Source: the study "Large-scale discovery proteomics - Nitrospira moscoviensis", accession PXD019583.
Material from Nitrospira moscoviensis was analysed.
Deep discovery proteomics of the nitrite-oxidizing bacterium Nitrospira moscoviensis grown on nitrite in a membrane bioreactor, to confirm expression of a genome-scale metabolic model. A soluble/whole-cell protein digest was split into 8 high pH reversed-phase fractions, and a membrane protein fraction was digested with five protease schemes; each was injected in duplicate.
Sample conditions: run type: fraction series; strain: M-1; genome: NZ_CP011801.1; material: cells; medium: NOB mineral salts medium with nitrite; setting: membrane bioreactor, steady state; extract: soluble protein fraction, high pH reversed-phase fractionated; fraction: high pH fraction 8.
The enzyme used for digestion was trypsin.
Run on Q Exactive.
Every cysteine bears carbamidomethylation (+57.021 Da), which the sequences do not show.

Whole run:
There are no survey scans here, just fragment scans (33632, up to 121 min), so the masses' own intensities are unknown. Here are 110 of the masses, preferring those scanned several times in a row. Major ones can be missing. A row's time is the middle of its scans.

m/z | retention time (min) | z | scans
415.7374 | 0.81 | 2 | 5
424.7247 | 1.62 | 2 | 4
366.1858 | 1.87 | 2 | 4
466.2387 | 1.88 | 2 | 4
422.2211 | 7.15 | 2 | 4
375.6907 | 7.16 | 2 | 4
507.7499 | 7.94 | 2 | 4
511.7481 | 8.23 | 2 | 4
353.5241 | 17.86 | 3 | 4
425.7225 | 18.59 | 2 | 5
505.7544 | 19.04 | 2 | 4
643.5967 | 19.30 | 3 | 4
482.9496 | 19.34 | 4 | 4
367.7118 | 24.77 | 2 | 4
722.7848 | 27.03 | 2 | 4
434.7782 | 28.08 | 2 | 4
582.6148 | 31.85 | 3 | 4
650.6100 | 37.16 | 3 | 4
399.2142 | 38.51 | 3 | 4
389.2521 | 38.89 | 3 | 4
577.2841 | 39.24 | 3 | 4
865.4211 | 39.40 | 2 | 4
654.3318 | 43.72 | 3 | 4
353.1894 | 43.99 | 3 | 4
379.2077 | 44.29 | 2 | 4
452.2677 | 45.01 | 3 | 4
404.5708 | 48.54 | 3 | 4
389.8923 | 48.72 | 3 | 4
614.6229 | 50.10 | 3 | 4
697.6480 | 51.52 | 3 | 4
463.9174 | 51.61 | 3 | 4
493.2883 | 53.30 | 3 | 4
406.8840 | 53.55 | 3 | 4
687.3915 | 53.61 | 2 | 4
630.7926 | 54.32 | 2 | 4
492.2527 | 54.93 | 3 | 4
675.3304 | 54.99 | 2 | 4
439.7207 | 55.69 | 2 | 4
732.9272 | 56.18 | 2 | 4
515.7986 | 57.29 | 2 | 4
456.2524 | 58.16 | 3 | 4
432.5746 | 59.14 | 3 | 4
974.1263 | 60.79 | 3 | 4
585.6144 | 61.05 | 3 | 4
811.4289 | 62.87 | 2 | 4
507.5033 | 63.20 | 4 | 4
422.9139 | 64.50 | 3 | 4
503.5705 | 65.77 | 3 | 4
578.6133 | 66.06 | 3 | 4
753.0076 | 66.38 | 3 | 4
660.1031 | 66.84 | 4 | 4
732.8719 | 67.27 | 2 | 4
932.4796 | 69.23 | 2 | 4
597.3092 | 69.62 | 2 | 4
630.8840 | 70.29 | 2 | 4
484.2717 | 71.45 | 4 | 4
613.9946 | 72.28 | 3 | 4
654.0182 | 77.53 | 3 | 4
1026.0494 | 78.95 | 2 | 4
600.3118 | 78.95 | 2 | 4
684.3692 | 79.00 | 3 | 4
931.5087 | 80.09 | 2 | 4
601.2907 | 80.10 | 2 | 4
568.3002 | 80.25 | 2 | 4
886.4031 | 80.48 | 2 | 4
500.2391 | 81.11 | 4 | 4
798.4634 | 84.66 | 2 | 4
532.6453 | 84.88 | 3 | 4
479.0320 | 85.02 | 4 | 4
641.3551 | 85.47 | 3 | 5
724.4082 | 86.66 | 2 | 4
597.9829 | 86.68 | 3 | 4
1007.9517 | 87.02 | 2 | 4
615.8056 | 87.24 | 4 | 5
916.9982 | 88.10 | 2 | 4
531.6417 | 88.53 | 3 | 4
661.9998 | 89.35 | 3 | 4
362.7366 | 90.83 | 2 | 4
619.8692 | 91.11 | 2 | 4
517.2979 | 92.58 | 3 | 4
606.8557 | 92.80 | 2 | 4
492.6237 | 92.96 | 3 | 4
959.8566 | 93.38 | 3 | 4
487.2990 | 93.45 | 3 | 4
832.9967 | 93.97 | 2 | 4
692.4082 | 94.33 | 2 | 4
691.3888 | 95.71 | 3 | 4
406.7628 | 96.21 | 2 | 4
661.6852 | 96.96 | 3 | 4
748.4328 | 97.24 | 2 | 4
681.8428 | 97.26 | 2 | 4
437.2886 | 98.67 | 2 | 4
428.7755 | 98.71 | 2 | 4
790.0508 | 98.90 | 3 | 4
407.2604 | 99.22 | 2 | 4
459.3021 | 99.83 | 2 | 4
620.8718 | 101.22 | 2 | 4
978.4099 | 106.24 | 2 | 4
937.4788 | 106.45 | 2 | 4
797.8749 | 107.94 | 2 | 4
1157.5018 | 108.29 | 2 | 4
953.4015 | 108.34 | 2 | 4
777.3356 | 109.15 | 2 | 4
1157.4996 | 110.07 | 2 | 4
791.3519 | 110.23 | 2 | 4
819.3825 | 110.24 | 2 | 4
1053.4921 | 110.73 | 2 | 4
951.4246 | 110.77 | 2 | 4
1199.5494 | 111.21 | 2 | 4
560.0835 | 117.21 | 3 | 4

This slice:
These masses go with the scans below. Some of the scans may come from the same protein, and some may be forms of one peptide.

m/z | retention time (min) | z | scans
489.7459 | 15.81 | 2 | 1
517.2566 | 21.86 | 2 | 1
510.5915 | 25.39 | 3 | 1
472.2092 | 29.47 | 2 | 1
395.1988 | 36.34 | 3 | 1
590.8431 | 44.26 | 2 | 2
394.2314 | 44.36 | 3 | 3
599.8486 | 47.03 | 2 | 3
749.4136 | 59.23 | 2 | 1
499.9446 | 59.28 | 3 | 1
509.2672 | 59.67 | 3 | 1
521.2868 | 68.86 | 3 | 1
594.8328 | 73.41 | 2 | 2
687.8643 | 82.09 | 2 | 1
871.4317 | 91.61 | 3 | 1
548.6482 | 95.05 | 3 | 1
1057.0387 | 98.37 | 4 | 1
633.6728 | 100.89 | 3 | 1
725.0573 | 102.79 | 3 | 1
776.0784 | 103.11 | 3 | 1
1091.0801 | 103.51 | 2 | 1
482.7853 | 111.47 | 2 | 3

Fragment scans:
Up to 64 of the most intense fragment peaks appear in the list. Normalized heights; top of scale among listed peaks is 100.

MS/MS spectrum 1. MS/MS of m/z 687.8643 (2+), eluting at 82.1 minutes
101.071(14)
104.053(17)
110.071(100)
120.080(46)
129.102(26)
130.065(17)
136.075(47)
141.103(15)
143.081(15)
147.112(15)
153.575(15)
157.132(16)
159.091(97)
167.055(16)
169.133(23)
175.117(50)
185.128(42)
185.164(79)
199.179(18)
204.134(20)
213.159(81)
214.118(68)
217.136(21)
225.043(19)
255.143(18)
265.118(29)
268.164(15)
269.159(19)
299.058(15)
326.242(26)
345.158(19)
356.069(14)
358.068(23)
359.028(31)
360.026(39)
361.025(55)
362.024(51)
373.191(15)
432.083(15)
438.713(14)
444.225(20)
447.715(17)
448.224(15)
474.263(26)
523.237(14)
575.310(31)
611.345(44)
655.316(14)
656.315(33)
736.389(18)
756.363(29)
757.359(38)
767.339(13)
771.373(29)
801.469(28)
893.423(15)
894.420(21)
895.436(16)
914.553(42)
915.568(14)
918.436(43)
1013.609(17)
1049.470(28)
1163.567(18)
Peak assignments:
mz,ion
175.117,y1+ +R
611.345,y5+
771.373,y6+ +C
918.436,y7+ +F
1049.470,y8+ +M
213.159,b2+ +LV
326.242,b3+ +L
185.164,a2+
104.053,immonium M
120.080,immonium F
Likeliest peptide: LVLMFCPPLER
Estimated confidence: confident
Source protein: Para-aminobenzoate synthase component 1 (pabB, A0A0K2GHW7)

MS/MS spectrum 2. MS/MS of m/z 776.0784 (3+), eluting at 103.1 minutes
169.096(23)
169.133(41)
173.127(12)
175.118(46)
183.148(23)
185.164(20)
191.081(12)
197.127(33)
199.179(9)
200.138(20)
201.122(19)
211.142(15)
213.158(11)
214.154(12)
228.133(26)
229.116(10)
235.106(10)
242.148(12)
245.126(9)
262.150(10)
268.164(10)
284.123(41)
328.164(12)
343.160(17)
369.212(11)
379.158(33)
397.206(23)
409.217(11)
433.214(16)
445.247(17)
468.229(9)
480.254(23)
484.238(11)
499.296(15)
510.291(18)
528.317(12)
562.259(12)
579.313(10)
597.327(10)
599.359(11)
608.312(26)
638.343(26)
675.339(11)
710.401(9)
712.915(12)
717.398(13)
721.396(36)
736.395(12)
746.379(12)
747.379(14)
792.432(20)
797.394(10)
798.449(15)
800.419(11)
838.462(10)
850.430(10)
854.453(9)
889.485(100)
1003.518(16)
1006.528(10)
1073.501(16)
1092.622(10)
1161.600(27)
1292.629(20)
Peak assignments:
mz,ion
175.118,y1+ +R
262.150,y2+ +S
409.217,y3+ +F
480.254,y4+ +A
608.312,y5+ +Q
721.396,y6+ +L
792.432,y7+ +A
889.485,y8+ +P
445.247,y8++
1003.518,y9+ +N
1161.600,y11+ +GT
1292.629,y12+ +M
201.122,b2+ +LS
369.212,b4+ +PA
484.238,b5+ +D
597.327,b6+ +L
710.401,b7+ +L
838.462,b8+ +Q
245.126,y2-NH3+
579.313,b6-H2O+
173.127,a2+
169.133,PV-CO internal
197.127,PV internal
214.154,LQ-CO internal
229.116,DL internal
235.106,FS internal
242.148,LQ internal
284.123,PAD internal
328.164,PVM internal
397.206,PADL internal
510.291,PADLL internal
638.343,PADLLQ internal
Likeliest peptide: LSPADLLQPVMGTNPALQAFSR
Estimated confidence: confident
Source protein: Uncharacterized protein (NITMOv2_0433, A0A0K2G7L6)
Probably mixed in: APLIGFAGAPFTLASYAIEGGGSR, charge 3, m/z 775.07; its peaks: b2+ 169.096, y5+ 433.214, y6+ 562.259, y7+ 675.339, y8+ 746.379, b9+ 798.449

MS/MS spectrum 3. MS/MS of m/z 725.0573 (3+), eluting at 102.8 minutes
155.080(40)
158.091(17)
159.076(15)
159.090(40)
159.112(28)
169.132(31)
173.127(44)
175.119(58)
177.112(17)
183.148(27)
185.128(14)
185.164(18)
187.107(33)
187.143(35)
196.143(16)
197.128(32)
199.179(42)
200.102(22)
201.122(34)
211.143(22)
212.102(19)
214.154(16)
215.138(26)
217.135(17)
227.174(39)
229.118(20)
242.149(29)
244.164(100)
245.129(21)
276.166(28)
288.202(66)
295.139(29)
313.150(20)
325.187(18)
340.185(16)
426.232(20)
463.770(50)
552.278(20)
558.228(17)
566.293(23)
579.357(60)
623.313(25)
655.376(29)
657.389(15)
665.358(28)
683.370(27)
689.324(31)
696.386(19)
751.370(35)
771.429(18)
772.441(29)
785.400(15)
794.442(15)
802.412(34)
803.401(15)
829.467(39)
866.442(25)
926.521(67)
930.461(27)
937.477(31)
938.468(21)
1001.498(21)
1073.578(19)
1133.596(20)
Peak assignments:
mz,ion
244.164,y2+ +PK
772.441,y8+
829.467,y9+ +G
926.521,y10+ +P
463.770,y10++
1073.578,y11+ +F
200.102,b3+ +AGA
689.324,b8+
802.412,b9+ +L
930.461,b10+ +Q
1001.498,b11+ +A
242.149,y5-H2O++
558.228,b7-H2O+
212.102,PGG internal
313.150,PGGT internal
426.232,PGGTI internal
Likeliest peptide: AGAGGFDLLQAVFPGGTITGVPK
Estimated confidence: probable
Source protein: Para-aminobenzoate synthase component 1 (pabB, A0A0K2GHW7)

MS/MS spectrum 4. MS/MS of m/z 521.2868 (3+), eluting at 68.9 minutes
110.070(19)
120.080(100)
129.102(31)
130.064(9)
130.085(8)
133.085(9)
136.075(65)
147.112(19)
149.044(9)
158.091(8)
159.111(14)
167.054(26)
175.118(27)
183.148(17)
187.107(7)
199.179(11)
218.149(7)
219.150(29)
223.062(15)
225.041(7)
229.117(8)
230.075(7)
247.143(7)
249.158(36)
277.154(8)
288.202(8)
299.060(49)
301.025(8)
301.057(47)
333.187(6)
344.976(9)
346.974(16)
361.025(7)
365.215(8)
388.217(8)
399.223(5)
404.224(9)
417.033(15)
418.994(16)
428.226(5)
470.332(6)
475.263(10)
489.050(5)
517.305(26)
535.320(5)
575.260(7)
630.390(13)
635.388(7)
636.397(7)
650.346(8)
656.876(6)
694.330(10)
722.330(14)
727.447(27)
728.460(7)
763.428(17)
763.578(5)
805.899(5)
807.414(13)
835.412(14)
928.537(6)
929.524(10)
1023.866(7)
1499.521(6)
Peak assignments:
mz,ion
147.112,y1+ +K
218.149,y2+ +A
404.224,y3+ +W
475.263,y4+ +A
129.102,y1-H2O+
130.085,y1-NH3+
136.075,immonium Y
Likeliest peptide: ALALYQWAIGAWAK
Estimated confidence: probable
Source protein: Putative Outer membrane efflux protein (NITMOv2_4293, A0A0K2GI97)

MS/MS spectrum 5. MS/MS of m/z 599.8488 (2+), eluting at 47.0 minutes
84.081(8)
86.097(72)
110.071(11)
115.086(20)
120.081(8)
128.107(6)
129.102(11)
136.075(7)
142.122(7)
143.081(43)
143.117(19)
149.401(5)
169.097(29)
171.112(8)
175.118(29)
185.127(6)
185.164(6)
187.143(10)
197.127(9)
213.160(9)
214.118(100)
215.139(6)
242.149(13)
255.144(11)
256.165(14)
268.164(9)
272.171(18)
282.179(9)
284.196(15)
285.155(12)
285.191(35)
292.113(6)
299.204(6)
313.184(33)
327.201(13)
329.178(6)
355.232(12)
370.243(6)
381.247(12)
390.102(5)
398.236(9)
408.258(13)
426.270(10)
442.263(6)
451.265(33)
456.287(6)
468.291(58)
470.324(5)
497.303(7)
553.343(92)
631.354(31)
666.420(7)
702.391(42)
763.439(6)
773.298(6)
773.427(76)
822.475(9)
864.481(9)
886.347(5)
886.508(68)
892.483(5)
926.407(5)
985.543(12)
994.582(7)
Peak assignments:
mz,ion
175.118,y1+ +R
468.291,y4+ +PPV
631.354,y5+ +Y
702.391,y6+ +A
773.427,y7+ +A
886.508,y8+ +L
143.081,b2+ +AA
214.118,b3+ +A
313.184,b4+ +V
426.270,b5+ +L
497.303,b6+ +A
451.265,y4-NH3+
408.258,b5-H2O+
115.086,a2+
285.191,a4+
143.117,AV-CO internal
171.112,AV internal
185.127,LA internal
185.164,VL-CO internal
197.127,PV internal
213.160,VL internal
242.149,AAV internal
256.165,LAA internal
284.196,AVL internal
355.232,AAVL internal
86.097,immonium L/I
136.075,immonium Y
Likeliest peptide: AAAVLAAYPPVR
Estimated confidence: confident
Source protein: Uncharacterized protein (NITMOv2_3179, A0A0K2GF44)

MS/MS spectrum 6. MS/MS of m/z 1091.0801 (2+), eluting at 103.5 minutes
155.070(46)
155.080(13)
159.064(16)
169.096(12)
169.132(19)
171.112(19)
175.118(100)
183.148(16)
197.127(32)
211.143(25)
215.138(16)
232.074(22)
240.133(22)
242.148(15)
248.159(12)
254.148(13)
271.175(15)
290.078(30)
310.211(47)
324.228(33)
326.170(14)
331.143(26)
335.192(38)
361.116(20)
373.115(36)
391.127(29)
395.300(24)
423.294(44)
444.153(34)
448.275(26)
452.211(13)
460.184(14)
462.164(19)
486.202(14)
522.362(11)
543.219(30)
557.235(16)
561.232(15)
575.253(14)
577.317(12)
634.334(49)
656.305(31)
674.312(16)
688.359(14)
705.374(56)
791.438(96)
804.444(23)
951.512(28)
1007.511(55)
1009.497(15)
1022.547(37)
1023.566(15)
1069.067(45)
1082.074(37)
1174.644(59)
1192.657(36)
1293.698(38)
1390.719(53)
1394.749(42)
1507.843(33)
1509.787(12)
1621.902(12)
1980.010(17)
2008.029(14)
Peak assignments:
mz,ion
248.159,y2+ +TK
335.192,y3+ +S
448.275,y4+ +I
577.317,y5+ +E
634.334,y6+ +G
705.374,y7+ +A
804.444,y8+ +V
951.512,y9+ +F
1022.547,y10+ +A
1192.657,y12+ +GI
1293.698,y13+ +T
1394.749,y14+ +T
1507.843,y15+ +L
171.112,b2+ +VA
331.143,b3+ +C
460.184,b4+ +E
561.232,b5+ +T
674.312,b6+ +I
1174.644,y12-H2O+
543.219,b5-H2O+
656.305,b6-H2O+
1082.074,prec-H2O++
242.148,GIA internal
361.116,ACE internal
373.115,CET-H2O internal
391.127,CET internal
462.164,ACET internal
Likeliest peptide: VACETILTTGIAFVAGEISTK
Estimated confidence: probable
Source protein: S-adenosylmethionine synthase (metK, A0A0K2G880)

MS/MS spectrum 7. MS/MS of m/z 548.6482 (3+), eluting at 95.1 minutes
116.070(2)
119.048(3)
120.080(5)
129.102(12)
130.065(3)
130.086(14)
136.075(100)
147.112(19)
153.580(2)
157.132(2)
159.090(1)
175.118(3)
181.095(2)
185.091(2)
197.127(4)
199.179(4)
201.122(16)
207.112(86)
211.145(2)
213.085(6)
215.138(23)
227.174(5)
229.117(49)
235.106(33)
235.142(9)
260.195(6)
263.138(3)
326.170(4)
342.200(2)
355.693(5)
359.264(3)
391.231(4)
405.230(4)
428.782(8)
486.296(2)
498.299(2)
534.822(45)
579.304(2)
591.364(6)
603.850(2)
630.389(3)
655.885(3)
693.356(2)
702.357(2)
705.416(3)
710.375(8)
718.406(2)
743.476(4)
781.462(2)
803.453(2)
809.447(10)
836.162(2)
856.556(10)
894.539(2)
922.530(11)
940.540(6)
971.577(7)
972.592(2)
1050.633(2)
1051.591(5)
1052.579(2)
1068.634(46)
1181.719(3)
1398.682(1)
Peak assignments:
mz,ion
147.112,y1+ +K
260.195,y2+ +I
359.264,y3+ +V
630.389,y5+ +RD
743.476,y6+ +I
856.556,y7+ +I
428.782,y7++
971.577,y8+ +D
486.296,y8++
1068.634,y9+ +P
534.822,y9++
1181.719,y10+ +I
591.364,y10++
655.885,y11++ +E
705.416,y12++ +V
235.106,b2+ +AY
129.102,y1-H2O+
130.086,y1-NH3+
1050.633,y9-H2O+
207.112,a2+
185.091,PD-CO internal
199.179,II-CO internal
201.122,VE-CO internal
211.145,IP internal
213.085,PD internal
227.174,II internal
229.117,VE internal
235.142,YV-CO internal
263.138,YV internal
326.170,IPD internal
342.200,VEI internal
498.299,DIIR internal
710.375,PDIIRD internal
136.075,immonium Y
Likeliest peptide: AYVEIPDIIRDVIK
Estimated confidence: confident
Source protein: S-adenosylmethionine synthase (metK, A0A0K2G880)

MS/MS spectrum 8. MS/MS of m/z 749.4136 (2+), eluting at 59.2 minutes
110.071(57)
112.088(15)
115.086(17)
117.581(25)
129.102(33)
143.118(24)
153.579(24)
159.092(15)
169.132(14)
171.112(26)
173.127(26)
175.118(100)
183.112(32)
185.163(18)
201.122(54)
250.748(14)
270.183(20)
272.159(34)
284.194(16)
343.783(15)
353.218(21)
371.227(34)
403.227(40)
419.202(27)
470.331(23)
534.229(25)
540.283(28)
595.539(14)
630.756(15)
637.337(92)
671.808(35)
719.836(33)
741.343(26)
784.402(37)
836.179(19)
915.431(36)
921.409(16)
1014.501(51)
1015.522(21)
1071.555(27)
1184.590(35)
Peak assignments:
mz,ion
403.227,y4+
540.283,y5+ +H
637.337,y6+ +P
784.402,y7+ +F
201.122,b2+ +VT
371.227,b4+ +LG
129.102,y1-H2O+
183.112,b2-H2O+
353.218,b4-H2O+
173.127,a2+
272.159,TLG internal
284.194,LGI internal
110.071,immonium H
Likeliest peptide: VTLGIVMFPHGAQK
Estimated confidence: confident
Source protein: DoxX family protein (NITMOv2_0010, A0A0K2G6I5)

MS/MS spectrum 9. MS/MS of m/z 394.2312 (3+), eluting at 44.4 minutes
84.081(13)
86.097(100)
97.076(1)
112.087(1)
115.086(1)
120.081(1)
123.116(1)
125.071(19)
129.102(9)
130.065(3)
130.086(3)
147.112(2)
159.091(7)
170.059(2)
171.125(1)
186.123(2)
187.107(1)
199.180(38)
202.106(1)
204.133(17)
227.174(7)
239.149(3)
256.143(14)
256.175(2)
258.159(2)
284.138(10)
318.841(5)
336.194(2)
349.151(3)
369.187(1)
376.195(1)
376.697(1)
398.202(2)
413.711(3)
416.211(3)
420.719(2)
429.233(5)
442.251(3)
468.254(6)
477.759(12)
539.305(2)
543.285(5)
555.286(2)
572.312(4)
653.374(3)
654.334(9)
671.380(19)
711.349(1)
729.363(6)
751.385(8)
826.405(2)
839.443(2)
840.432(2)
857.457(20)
Peak assignments:
mz,ion
147.112,y1+ +K
204.133,y2+ +G
416.211,y4+ +PD
572.312,y5+ +R
671.380,y6+ +V
336.194,y6++
857.457,y7+ +W
429.233,y7++
477.759,y8++ +P
318.841,y8+++
227.174,b2+ +IL
129.102,y1-H2O+
130.086,y1-NH3+
186.123,y2-H2O+
187.107,y2-NH3+
398.202,y4-H2O+
555.286,y5-NH3+
653.374,y6-H2O+
839.443,y7-H2O+
840.432,y7-NH3+
420.719,y7-NH3++
199.180,a2+
256.143,PW-CO internal
256.175,VR internal
284.138,PW internal
369.187,RPD internal
442.251,WVR internal
468.254,VRPD internal
539.305,PWVR internal
751.385,PWVRPD internal
84.081,immonium K-NH3
86.097,immonium L/I
112.087,immonium R-NH3
159.091,immonium W
Likeliest peptide: ILPWVRPDGK
Estimated confidence: confident
Source protein: S-adenosylmethionine synthase (metK, A0A0K2G880)

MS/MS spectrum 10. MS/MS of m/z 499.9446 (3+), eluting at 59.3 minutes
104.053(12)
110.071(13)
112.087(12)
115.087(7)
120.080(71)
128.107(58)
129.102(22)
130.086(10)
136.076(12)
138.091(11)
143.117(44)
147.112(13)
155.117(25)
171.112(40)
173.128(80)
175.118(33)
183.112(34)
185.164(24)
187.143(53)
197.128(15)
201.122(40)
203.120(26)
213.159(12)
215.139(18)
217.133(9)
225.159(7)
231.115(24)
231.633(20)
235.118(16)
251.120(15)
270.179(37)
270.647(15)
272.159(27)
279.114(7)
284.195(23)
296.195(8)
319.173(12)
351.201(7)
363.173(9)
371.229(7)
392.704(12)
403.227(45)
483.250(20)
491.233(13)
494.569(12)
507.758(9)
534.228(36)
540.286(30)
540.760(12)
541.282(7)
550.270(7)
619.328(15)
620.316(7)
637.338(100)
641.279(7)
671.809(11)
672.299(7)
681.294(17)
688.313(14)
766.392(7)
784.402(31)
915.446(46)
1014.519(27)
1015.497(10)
The same neutral mass as scan 8, at another charge and at about the same time. Recurring here: that scan's b2+, b4+, y4+, y5+, y6+ and y7+.
Peak assignments:
mz,ion
147.112,y1+ +K
138.091,y2++ +Q
403.227,y4+ +GA
540.286,y5+ +H
270.647,y5++
637.338,y6+ +P
319.173,y6++
784.402,y7+ +F
392.704,y7++
915.446,y8+ +M
1014.519,y9+ +V
507.758,y9++
201.122,b2+ +VT
371.229,b4+ +LG
129.102,y1-H2O+
130.086,y1-NH3+
620.316,y6-NH3+
183.112,b2-H2O+
296.195,b3-H2O+
173.128,a2+
143.117,LG-CO internal
171.112,LG internal
185.164,IV-CO internal
187.143,TL-CO internal
197.128,TL-H2O internal
203.120,VM-CO internal
213.159,IV internal
215.139,TL internal
231.115,VM internal
235.118,PH internal
251.120,MF-CO internal
270.179,GIV internal
272.159,TLG internal
279.114,MF internal
284.195,LGI internal
363.173,PHGA internal
491.233,PHGAQ internal
104.053,immonium M
110.071,immonium H
120.080,immonium F
Likeliest peptide: VTLGIVMFPHGAQK
Estimated confidence: confident
Source protein: DoxX family protein (NITMOv2_0010, A0A0K2G6I5)

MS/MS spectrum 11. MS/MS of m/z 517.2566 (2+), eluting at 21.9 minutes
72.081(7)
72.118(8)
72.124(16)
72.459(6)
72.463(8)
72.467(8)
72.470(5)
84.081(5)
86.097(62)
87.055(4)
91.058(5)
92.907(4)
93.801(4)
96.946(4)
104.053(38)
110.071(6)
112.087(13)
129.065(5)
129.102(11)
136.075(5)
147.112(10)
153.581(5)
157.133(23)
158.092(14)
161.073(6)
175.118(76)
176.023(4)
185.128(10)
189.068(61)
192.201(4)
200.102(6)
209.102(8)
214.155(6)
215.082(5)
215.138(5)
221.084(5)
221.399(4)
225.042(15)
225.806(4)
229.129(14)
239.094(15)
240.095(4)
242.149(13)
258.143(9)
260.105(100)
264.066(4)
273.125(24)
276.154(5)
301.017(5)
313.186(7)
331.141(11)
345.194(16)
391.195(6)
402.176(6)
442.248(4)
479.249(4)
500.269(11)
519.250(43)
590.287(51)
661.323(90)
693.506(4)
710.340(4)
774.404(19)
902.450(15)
Peak assignments:
mz,ion
175.118,y1+ +R
391.195,y3+ +TD
519.250,y5+ +GA
590.287,y6+ +A
661.323,y7+ +A
774.404,y8+ +I
189.068,b2+ +MG
260.105,b3+ +A
158.092,y1-NH3+
161.073,a2+
129.065,GA internal
157.133,AI-CO internal
185.128,AI internal
200.102,AAG internal
242.149,GAI internal
313.186,GAIA internal
86.097,immonium L/I
104.053,immonium M
112.087,immonium R-NH3
Likeliest peptide: MGAIAAGATDR
Estimated confidence: confident
Source protein: Geranylgeranyl pyrophosphate synthase, chloroplastic (GGPS, A0A0K2G8U0)

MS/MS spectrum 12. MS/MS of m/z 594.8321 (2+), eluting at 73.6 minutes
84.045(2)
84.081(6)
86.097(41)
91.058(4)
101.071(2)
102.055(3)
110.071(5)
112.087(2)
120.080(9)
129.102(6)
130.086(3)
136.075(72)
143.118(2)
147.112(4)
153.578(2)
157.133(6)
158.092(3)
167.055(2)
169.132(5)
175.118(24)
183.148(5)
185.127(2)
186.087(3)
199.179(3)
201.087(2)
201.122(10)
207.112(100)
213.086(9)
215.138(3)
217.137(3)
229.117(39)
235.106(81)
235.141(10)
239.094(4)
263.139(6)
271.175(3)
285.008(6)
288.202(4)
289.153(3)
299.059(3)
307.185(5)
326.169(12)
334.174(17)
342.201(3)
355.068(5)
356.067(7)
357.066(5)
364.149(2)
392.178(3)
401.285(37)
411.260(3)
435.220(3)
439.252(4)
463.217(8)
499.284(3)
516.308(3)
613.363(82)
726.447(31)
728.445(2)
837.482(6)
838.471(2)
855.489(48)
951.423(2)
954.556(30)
Relative to scan 7, this peptide measures about 455.27 Da lighter. Recurring here: scan 7's b2+. Moved by the same mass: scan 7's y5+ to 175.118 (y1+ here), y6+ to 288.202 (y2+ here), y7+ to 401.285 (y3+ here), y8+ to 516.308 (y4+ here), y9+ to 613.363 (y5+ here).
Peak assignments:
mz,ion
175.118,y1+ +R
288.202,y2+ +I
401.285,y3+ +I
516.308,y4+ +D
613.363,y5+ +P
307.185,y5++
726.447,y6+ +I
855.489,y7+ +E
954.556,y8+ +V
235.106,b2+ +AY
334.174,b3+ +V
463.217,b4+ +E
158.092,y1-NH3+
271.175,y2-NH3+
499.284,y4-NH3+
837.482,y7-H2O+
207.112,a2+
435.220,a4+
201.122,VE-CO internal
213.086,PD internal
229.117,VE internal
235.141,YV-CO internal
263.139,YV internal
326.169,IPD internal
342.201,VEI internal
392.178,YVE internal
439.252,VEIP internal
84.045,immonium E-H2O
86.097,immonium L/I
102.055,immonium E
112.087,immonium R-NH3
136.075,immonium Y
Likeliest peptide: AYVEIPDIIR
Estimated confidence: confident
Source protein: S-adenosylmethionine synthase (metK, A0A0K2G880)

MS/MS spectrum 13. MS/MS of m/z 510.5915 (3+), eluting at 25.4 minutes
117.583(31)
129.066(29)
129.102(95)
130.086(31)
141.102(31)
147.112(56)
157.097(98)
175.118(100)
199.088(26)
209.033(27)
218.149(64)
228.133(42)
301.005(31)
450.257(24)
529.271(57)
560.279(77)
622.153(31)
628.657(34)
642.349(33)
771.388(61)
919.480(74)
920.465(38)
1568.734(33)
Peak assignments:
mz,ion
175.118,y1+ +R
560.279,y5+
529.271,b5+
642.349,b6+ +L
771.388,b7+ +E
Likeliest peptide: SRGEVLEAQAQADR
Estimated confidence: probable
Source protein: Putative Outer membrane efflux protein (NITMOv2_4293, A0A0K2GI97)

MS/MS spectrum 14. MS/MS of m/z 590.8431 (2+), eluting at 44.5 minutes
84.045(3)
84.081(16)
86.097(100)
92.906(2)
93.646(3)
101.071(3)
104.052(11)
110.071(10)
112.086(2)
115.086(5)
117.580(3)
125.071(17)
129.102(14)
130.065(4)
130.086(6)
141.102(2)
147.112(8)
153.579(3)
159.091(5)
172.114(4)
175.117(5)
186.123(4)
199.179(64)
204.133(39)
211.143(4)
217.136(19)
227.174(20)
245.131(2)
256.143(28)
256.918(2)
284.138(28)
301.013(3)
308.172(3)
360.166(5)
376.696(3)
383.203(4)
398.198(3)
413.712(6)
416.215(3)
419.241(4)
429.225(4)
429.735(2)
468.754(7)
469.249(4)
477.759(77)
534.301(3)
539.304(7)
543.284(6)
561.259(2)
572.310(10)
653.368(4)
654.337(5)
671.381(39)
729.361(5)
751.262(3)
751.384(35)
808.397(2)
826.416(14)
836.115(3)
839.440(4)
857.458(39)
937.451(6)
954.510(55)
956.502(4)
Same neutral mass as scan 9, at another charge and at about the same time. The peaks in common include that scan's b2+, y1+, y2+, y4+, y5+, y6+, y7+ and y8++.
Peak assignments:
mz,ion
147.112,y1+ +K
204.133,y2+ +G
416.215,y4+ +PD
572.310,y5+ +R
671.381,y6+ +V
857.458,y7+ +W
954.510,y8+ +P
477.759,y8++
534.301,y9++ +L
227.174,b2+ +IL
129.102,y1-H2O+
130.086,y1-NH3+
186.123,y2-H2O+
398.198,y4-H2O+
653.368,y6-H2O+
839.440,y7-H2O+
468.754,y8-H2O++
469.249,y8-NH3++
199.179,a2+
211.143,LP internal
256.143,PW-CO internal
284.138,PW internal
383.203,PWV internal
539.304,PWVR internal
751.384,PWVRPD internal
84.081,immonium K-NH3
86.097,immonium L/I
112.086,immonium R-NH3
159.091,immonium W
Likeliest peptide: ILPWVRPDGK
Estimated confidence: confident
Source protein: S-adenosylmethionine synthase (metK, A0A0K2G880)

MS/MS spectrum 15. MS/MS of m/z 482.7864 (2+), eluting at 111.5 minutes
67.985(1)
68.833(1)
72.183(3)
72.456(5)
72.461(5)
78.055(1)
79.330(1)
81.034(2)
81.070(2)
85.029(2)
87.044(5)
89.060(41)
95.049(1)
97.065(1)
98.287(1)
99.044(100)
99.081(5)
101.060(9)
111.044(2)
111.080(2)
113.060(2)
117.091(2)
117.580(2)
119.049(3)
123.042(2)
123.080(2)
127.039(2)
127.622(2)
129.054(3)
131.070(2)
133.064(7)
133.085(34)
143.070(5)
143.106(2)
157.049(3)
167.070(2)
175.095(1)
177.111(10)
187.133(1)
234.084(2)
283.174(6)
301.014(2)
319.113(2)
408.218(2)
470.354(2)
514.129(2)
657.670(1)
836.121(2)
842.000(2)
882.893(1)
Peak assignments: no assignments
Likeliest peptide: no confident match

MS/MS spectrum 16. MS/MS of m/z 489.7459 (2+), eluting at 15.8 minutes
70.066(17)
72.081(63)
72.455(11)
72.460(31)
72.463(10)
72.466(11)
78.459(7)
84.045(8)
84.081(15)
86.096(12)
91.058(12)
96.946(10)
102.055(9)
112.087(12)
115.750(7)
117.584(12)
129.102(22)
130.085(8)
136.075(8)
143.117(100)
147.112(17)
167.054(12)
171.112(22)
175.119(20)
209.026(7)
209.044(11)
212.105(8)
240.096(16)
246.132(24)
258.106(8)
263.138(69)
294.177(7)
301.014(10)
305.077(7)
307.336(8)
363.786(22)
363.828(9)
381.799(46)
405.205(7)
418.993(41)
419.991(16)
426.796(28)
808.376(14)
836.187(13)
Peak assignments:
mz,ion
147.112,y1+ +K
294.177,y2+ +F
808.376,y6+
171.112,b2+ +AV
129.102,y1-H2O+
130.085,y1-NH3+
405.205,y3-NH3+
143.117,a2+
72.081,immonium V
84.045,immonium E-H2O
84.081,immonium K-NH3
102.055,immonium E
Likeliest peptide: AVEQEQFK
Estimated confidence: probable
Source protein: Putative Outer membrane efflux protein (NITMOv2_4293, A0A0K2GI97)

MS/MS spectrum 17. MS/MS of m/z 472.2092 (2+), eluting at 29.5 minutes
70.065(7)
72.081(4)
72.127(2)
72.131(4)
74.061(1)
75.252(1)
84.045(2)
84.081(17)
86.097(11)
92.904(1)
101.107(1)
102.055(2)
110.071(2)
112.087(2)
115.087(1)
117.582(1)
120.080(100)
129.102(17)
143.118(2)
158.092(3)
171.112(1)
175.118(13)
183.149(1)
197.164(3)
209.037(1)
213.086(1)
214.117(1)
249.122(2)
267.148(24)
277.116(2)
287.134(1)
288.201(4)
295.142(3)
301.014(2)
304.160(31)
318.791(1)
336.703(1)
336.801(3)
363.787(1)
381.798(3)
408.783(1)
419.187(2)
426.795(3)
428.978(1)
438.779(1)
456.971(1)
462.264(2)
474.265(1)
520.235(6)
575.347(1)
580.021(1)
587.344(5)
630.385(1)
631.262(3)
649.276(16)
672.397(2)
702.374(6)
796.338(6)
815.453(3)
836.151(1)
Peak assignments:
mz,ion
175.118,y1+ +R
304.160,y2+ +E
419.187,y3+ +D
520.235,y4+ +T
649.276,y5+ +E
796.338,y6+ +F
295.142,b2+ +FF
158.092,y1-NH3+
287.134,y2-NH3+
631.262,y5-H2O+
267.148,a2+
249.122,FE-CO internal
277.116,FE internal
74.061,immonium T
84.045,immonium E-H2O
102.055,immonium E
112.087,immonium R-NH3
120.080,immonium F
Likeliest peptide: FFETDER
Estimated confidence: confident
Source protein: DoxX family protein (NITMOv2_0010, A0A0K2G6I5)
Probably mixed in: KIDIGEIR, charge 2, m/z 472.28; its peaks: y2+ 288.201, y4+ 474.265, y5+ 587.344, y6+ 702.374, y7+ 815.453

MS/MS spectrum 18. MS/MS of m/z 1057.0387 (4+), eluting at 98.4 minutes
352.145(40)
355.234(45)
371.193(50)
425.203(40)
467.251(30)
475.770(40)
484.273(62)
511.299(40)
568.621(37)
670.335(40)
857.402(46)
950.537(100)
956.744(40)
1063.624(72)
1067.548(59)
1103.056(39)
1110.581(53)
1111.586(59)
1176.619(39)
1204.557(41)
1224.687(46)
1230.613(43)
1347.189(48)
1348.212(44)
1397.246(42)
Peak assignments:
mz,ion
511.299,y4+
950.537,y8+
475.770,y8++
1063.624,y9+ +L
1176.619,y20++
1347.189,y24++
355.234,b3+ +LIQ
484.273,b4+ +E
467.251,b4-NH3+
371.193,IQE internal
Likeliest peptide: LIQELAYGSGNVGMVGGQVFDIQAENKDIDLPTLQNIHK
Estimated confidence: possible
Source protein: Geranylgeranyl pyrophosphate synthase, chloroplastic (GGPS, A0A0K2G8U0), if the peptide is right

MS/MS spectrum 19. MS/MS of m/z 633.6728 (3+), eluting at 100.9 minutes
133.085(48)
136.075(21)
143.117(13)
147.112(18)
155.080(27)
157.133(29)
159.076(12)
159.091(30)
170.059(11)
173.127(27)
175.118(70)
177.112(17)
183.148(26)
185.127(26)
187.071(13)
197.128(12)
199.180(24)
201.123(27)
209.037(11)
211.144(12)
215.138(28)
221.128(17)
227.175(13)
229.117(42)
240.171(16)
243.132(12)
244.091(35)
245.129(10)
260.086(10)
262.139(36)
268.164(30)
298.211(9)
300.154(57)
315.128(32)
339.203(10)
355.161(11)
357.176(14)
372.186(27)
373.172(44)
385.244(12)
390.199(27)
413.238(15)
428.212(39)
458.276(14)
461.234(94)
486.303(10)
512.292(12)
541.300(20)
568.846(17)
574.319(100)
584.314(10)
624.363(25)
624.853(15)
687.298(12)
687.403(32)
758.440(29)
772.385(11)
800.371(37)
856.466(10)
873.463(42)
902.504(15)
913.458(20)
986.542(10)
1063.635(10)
Peak assignments:
mz,ion
147.112,y1+ +K
262.139,y2+ +D
390.199,y3+ +Q
461.234,y4+ +A
574.319,y5+ +I
687.403,y6+ +I
758.440,y7+ +A
873.463,y8+ +D
986.542,y9+ +L
185.127,b2+ +IA
300.154,b3+ +D
428.212,b4+ +Q
541.300,b5+ +I
800.371,b8+ +SDG
913.458,b9+ +I
372.186,y3-H2O+
373.172,y3-NH3+
157.133,a2+
772.385,a8+
159.076,AD-CO internal
173.127,IS-CO internal
187.071,AD internal
199.180,IL-CO internal
201.123,IS internal
227.175,IL internal
229.117,LD internal
244.091,DQ internal
260.086,SDG internal
298.211,AII internal
315.128,ADQ internal
357.176,DQI internal
413.238,ILDA internal
Likeliest peptide: IADQISDGILDAIIAQDK
Estimated confidence: confident
Source protein: S-adenosylmethionine synthase (metK, A0A0K2G880)

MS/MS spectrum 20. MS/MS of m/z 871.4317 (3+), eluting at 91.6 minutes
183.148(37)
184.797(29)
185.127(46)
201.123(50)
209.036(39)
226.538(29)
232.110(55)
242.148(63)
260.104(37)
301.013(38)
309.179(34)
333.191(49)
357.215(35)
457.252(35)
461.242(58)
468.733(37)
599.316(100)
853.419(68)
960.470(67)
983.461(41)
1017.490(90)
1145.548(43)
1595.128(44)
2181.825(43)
Peak assignments:
mz,ion
960.470,y8+
1017.490,y9+ +G
1145.548,y11+ +GA
242.148,b2+ +LQ
Likeliest peptide: LQGWPGWNTNLTVGAGPTYPEPTR
Estimated confidence: possible
Source protein: Uncharacterized protein (NITMOv2_0433, A0A0K2G7L6), if the peptide is right

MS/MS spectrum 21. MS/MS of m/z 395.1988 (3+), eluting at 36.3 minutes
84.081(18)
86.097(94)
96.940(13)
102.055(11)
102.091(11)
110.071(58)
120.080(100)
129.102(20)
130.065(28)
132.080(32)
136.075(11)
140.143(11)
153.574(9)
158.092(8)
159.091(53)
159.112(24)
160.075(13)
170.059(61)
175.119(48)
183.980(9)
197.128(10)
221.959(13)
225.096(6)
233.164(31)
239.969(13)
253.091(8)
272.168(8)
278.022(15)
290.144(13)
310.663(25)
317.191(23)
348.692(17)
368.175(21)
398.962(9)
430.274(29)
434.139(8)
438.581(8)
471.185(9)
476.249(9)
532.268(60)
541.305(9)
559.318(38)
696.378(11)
Peak assignments:
mz,ion
175.119,y1+ +R
317.191,y3+ +AA
430.274,y4+ +I
559.318,y5+ +E
696.378,y6+ +H
348.692,y6++
158.092,y1-NH3+
541.305,y5-H2O+
86.097,immonium L/I
102.055,immonium E
110.071,immonium H
159.091,immonium W
Likeliest peptide: WSVDHEIAAR
Estimated confidence: confident
Source protein: DoxX family protein (NITMOv2_0010, A0A0K2G6I5)

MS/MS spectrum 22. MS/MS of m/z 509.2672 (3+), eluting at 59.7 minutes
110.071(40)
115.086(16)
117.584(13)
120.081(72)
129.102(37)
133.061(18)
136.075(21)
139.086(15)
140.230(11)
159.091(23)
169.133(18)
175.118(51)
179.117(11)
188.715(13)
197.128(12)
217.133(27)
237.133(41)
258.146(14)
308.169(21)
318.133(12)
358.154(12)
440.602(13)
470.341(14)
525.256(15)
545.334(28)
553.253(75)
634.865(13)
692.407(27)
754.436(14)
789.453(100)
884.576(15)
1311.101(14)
Peak assignments:
mz,ion
175.118,y1+ +R
545.334,y5+
692.407,y6+ +F
789.453,y7+ +P
237.133,b2+ +VH
308.169,b3+ +A
553.253,b5+ +MN
525.256,a5+
258.146,SGL internal
110.071,immonium H
120.081,immonium F
Likeliest peptide: VHAMNPSPFSGLLR
Estimated confidence: confident
Source protein: Para-aminobenzoate synthase component 1 (pabB, A0A0K2GHW7)

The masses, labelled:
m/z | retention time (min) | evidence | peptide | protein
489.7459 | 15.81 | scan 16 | AVEQEQFK | Putative Outer membrane efflux protein (A0A0K2GI97)
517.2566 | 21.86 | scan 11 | MGAIAAGATDR | GGPS
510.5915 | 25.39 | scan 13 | SRGEVLEAQAQADR | Putative Outer membrane efflux protein (A0A0K2GI97)
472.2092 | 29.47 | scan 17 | FFETDER | DoxX family protein (A0A0K2G6I5)
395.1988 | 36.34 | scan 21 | WSVDHEIAAR | DoxX family protein (A0A0K2G6I5)
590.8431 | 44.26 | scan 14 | ILPWVRPDGK | metK
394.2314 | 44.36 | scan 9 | ILPWVRPDGK | metK
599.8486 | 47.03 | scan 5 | AAAVLAAYPPVR | Uncharacterized protein (A0A0K2GF44)
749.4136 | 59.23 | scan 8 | VTLGIVMFPHGAQK | DoxX family protein (A0A0K2G6I5)
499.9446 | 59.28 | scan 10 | VTLGIVMFPHGAQK | DoxX family protein (A0A0K2G6I5)
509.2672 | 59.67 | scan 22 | VHAMNPSPFSGLLR | pabB
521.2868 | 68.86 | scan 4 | ALALYQWAIGAWAK | Putative Outer membrane efflux protein (A0A0K2GI97)
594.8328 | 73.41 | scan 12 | AYVEIPDIIR | metK
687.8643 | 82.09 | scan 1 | LVLMFCPPLER | pabB
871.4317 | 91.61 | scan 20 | LQGWPGWNTNLTVGAGPTYPEPTR (uncertain) | Uncharacterized protein (A0A0K2G7L6), if the peptide is right
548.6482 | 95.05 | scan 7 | AYVEIPDIIRDVIK | metK
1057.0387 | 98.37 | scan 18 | LIQELAYGSGNVGMVGGQVFDIQAENKDIDLPTLQNIHK (uncertain) | GGPS, if the peptide is right
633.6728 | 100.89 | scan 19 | IADQISDGILDAIIAQDK | metK
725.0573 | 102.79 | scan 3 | AGAGGFDLLQAVFPGGTITGVPK | pabB
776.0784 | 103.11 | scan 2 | LSPADLLQPVMGTNPALQAFSR | Uncharacterized protein (A0A0K2G7L6)
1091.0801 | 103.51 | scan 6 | VACETILTTGIAFVAGEISTK | metK
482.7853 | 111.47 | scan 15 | no label | -

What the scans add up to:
- Scans 1, 3 and 22: 3 peptides of Para-aminobenzoate synthase component 1 (pabB, A0A0K2GHW7). These scans cover residues 162-172, 271-284 and 388-410 of its 490 residues.
- Scans 4, 13 and 16: 3 peptides of Putative Outer membrane efflux protein (NITMOv2_4293, A0A0K2GI97). These scans cover residues 253-260, 367-380 and 465-478 of its 492 residues.
- Scans 6, 7, 9, 12, 14 and 19: 5 peptides of S-adenosylmethionine synthase (metK, A0A0K2G880). These scans cover residues 20-37, 41-75 and 153-162 of its 382 residues.
- Scans 8, 10, 17 and 21: 3 peptides of DoxX family protein (NITMOv2_0010, A0A0K2G6I5). These scans cover residues 4-10, 18-31 and 137-146 of its 148 residues.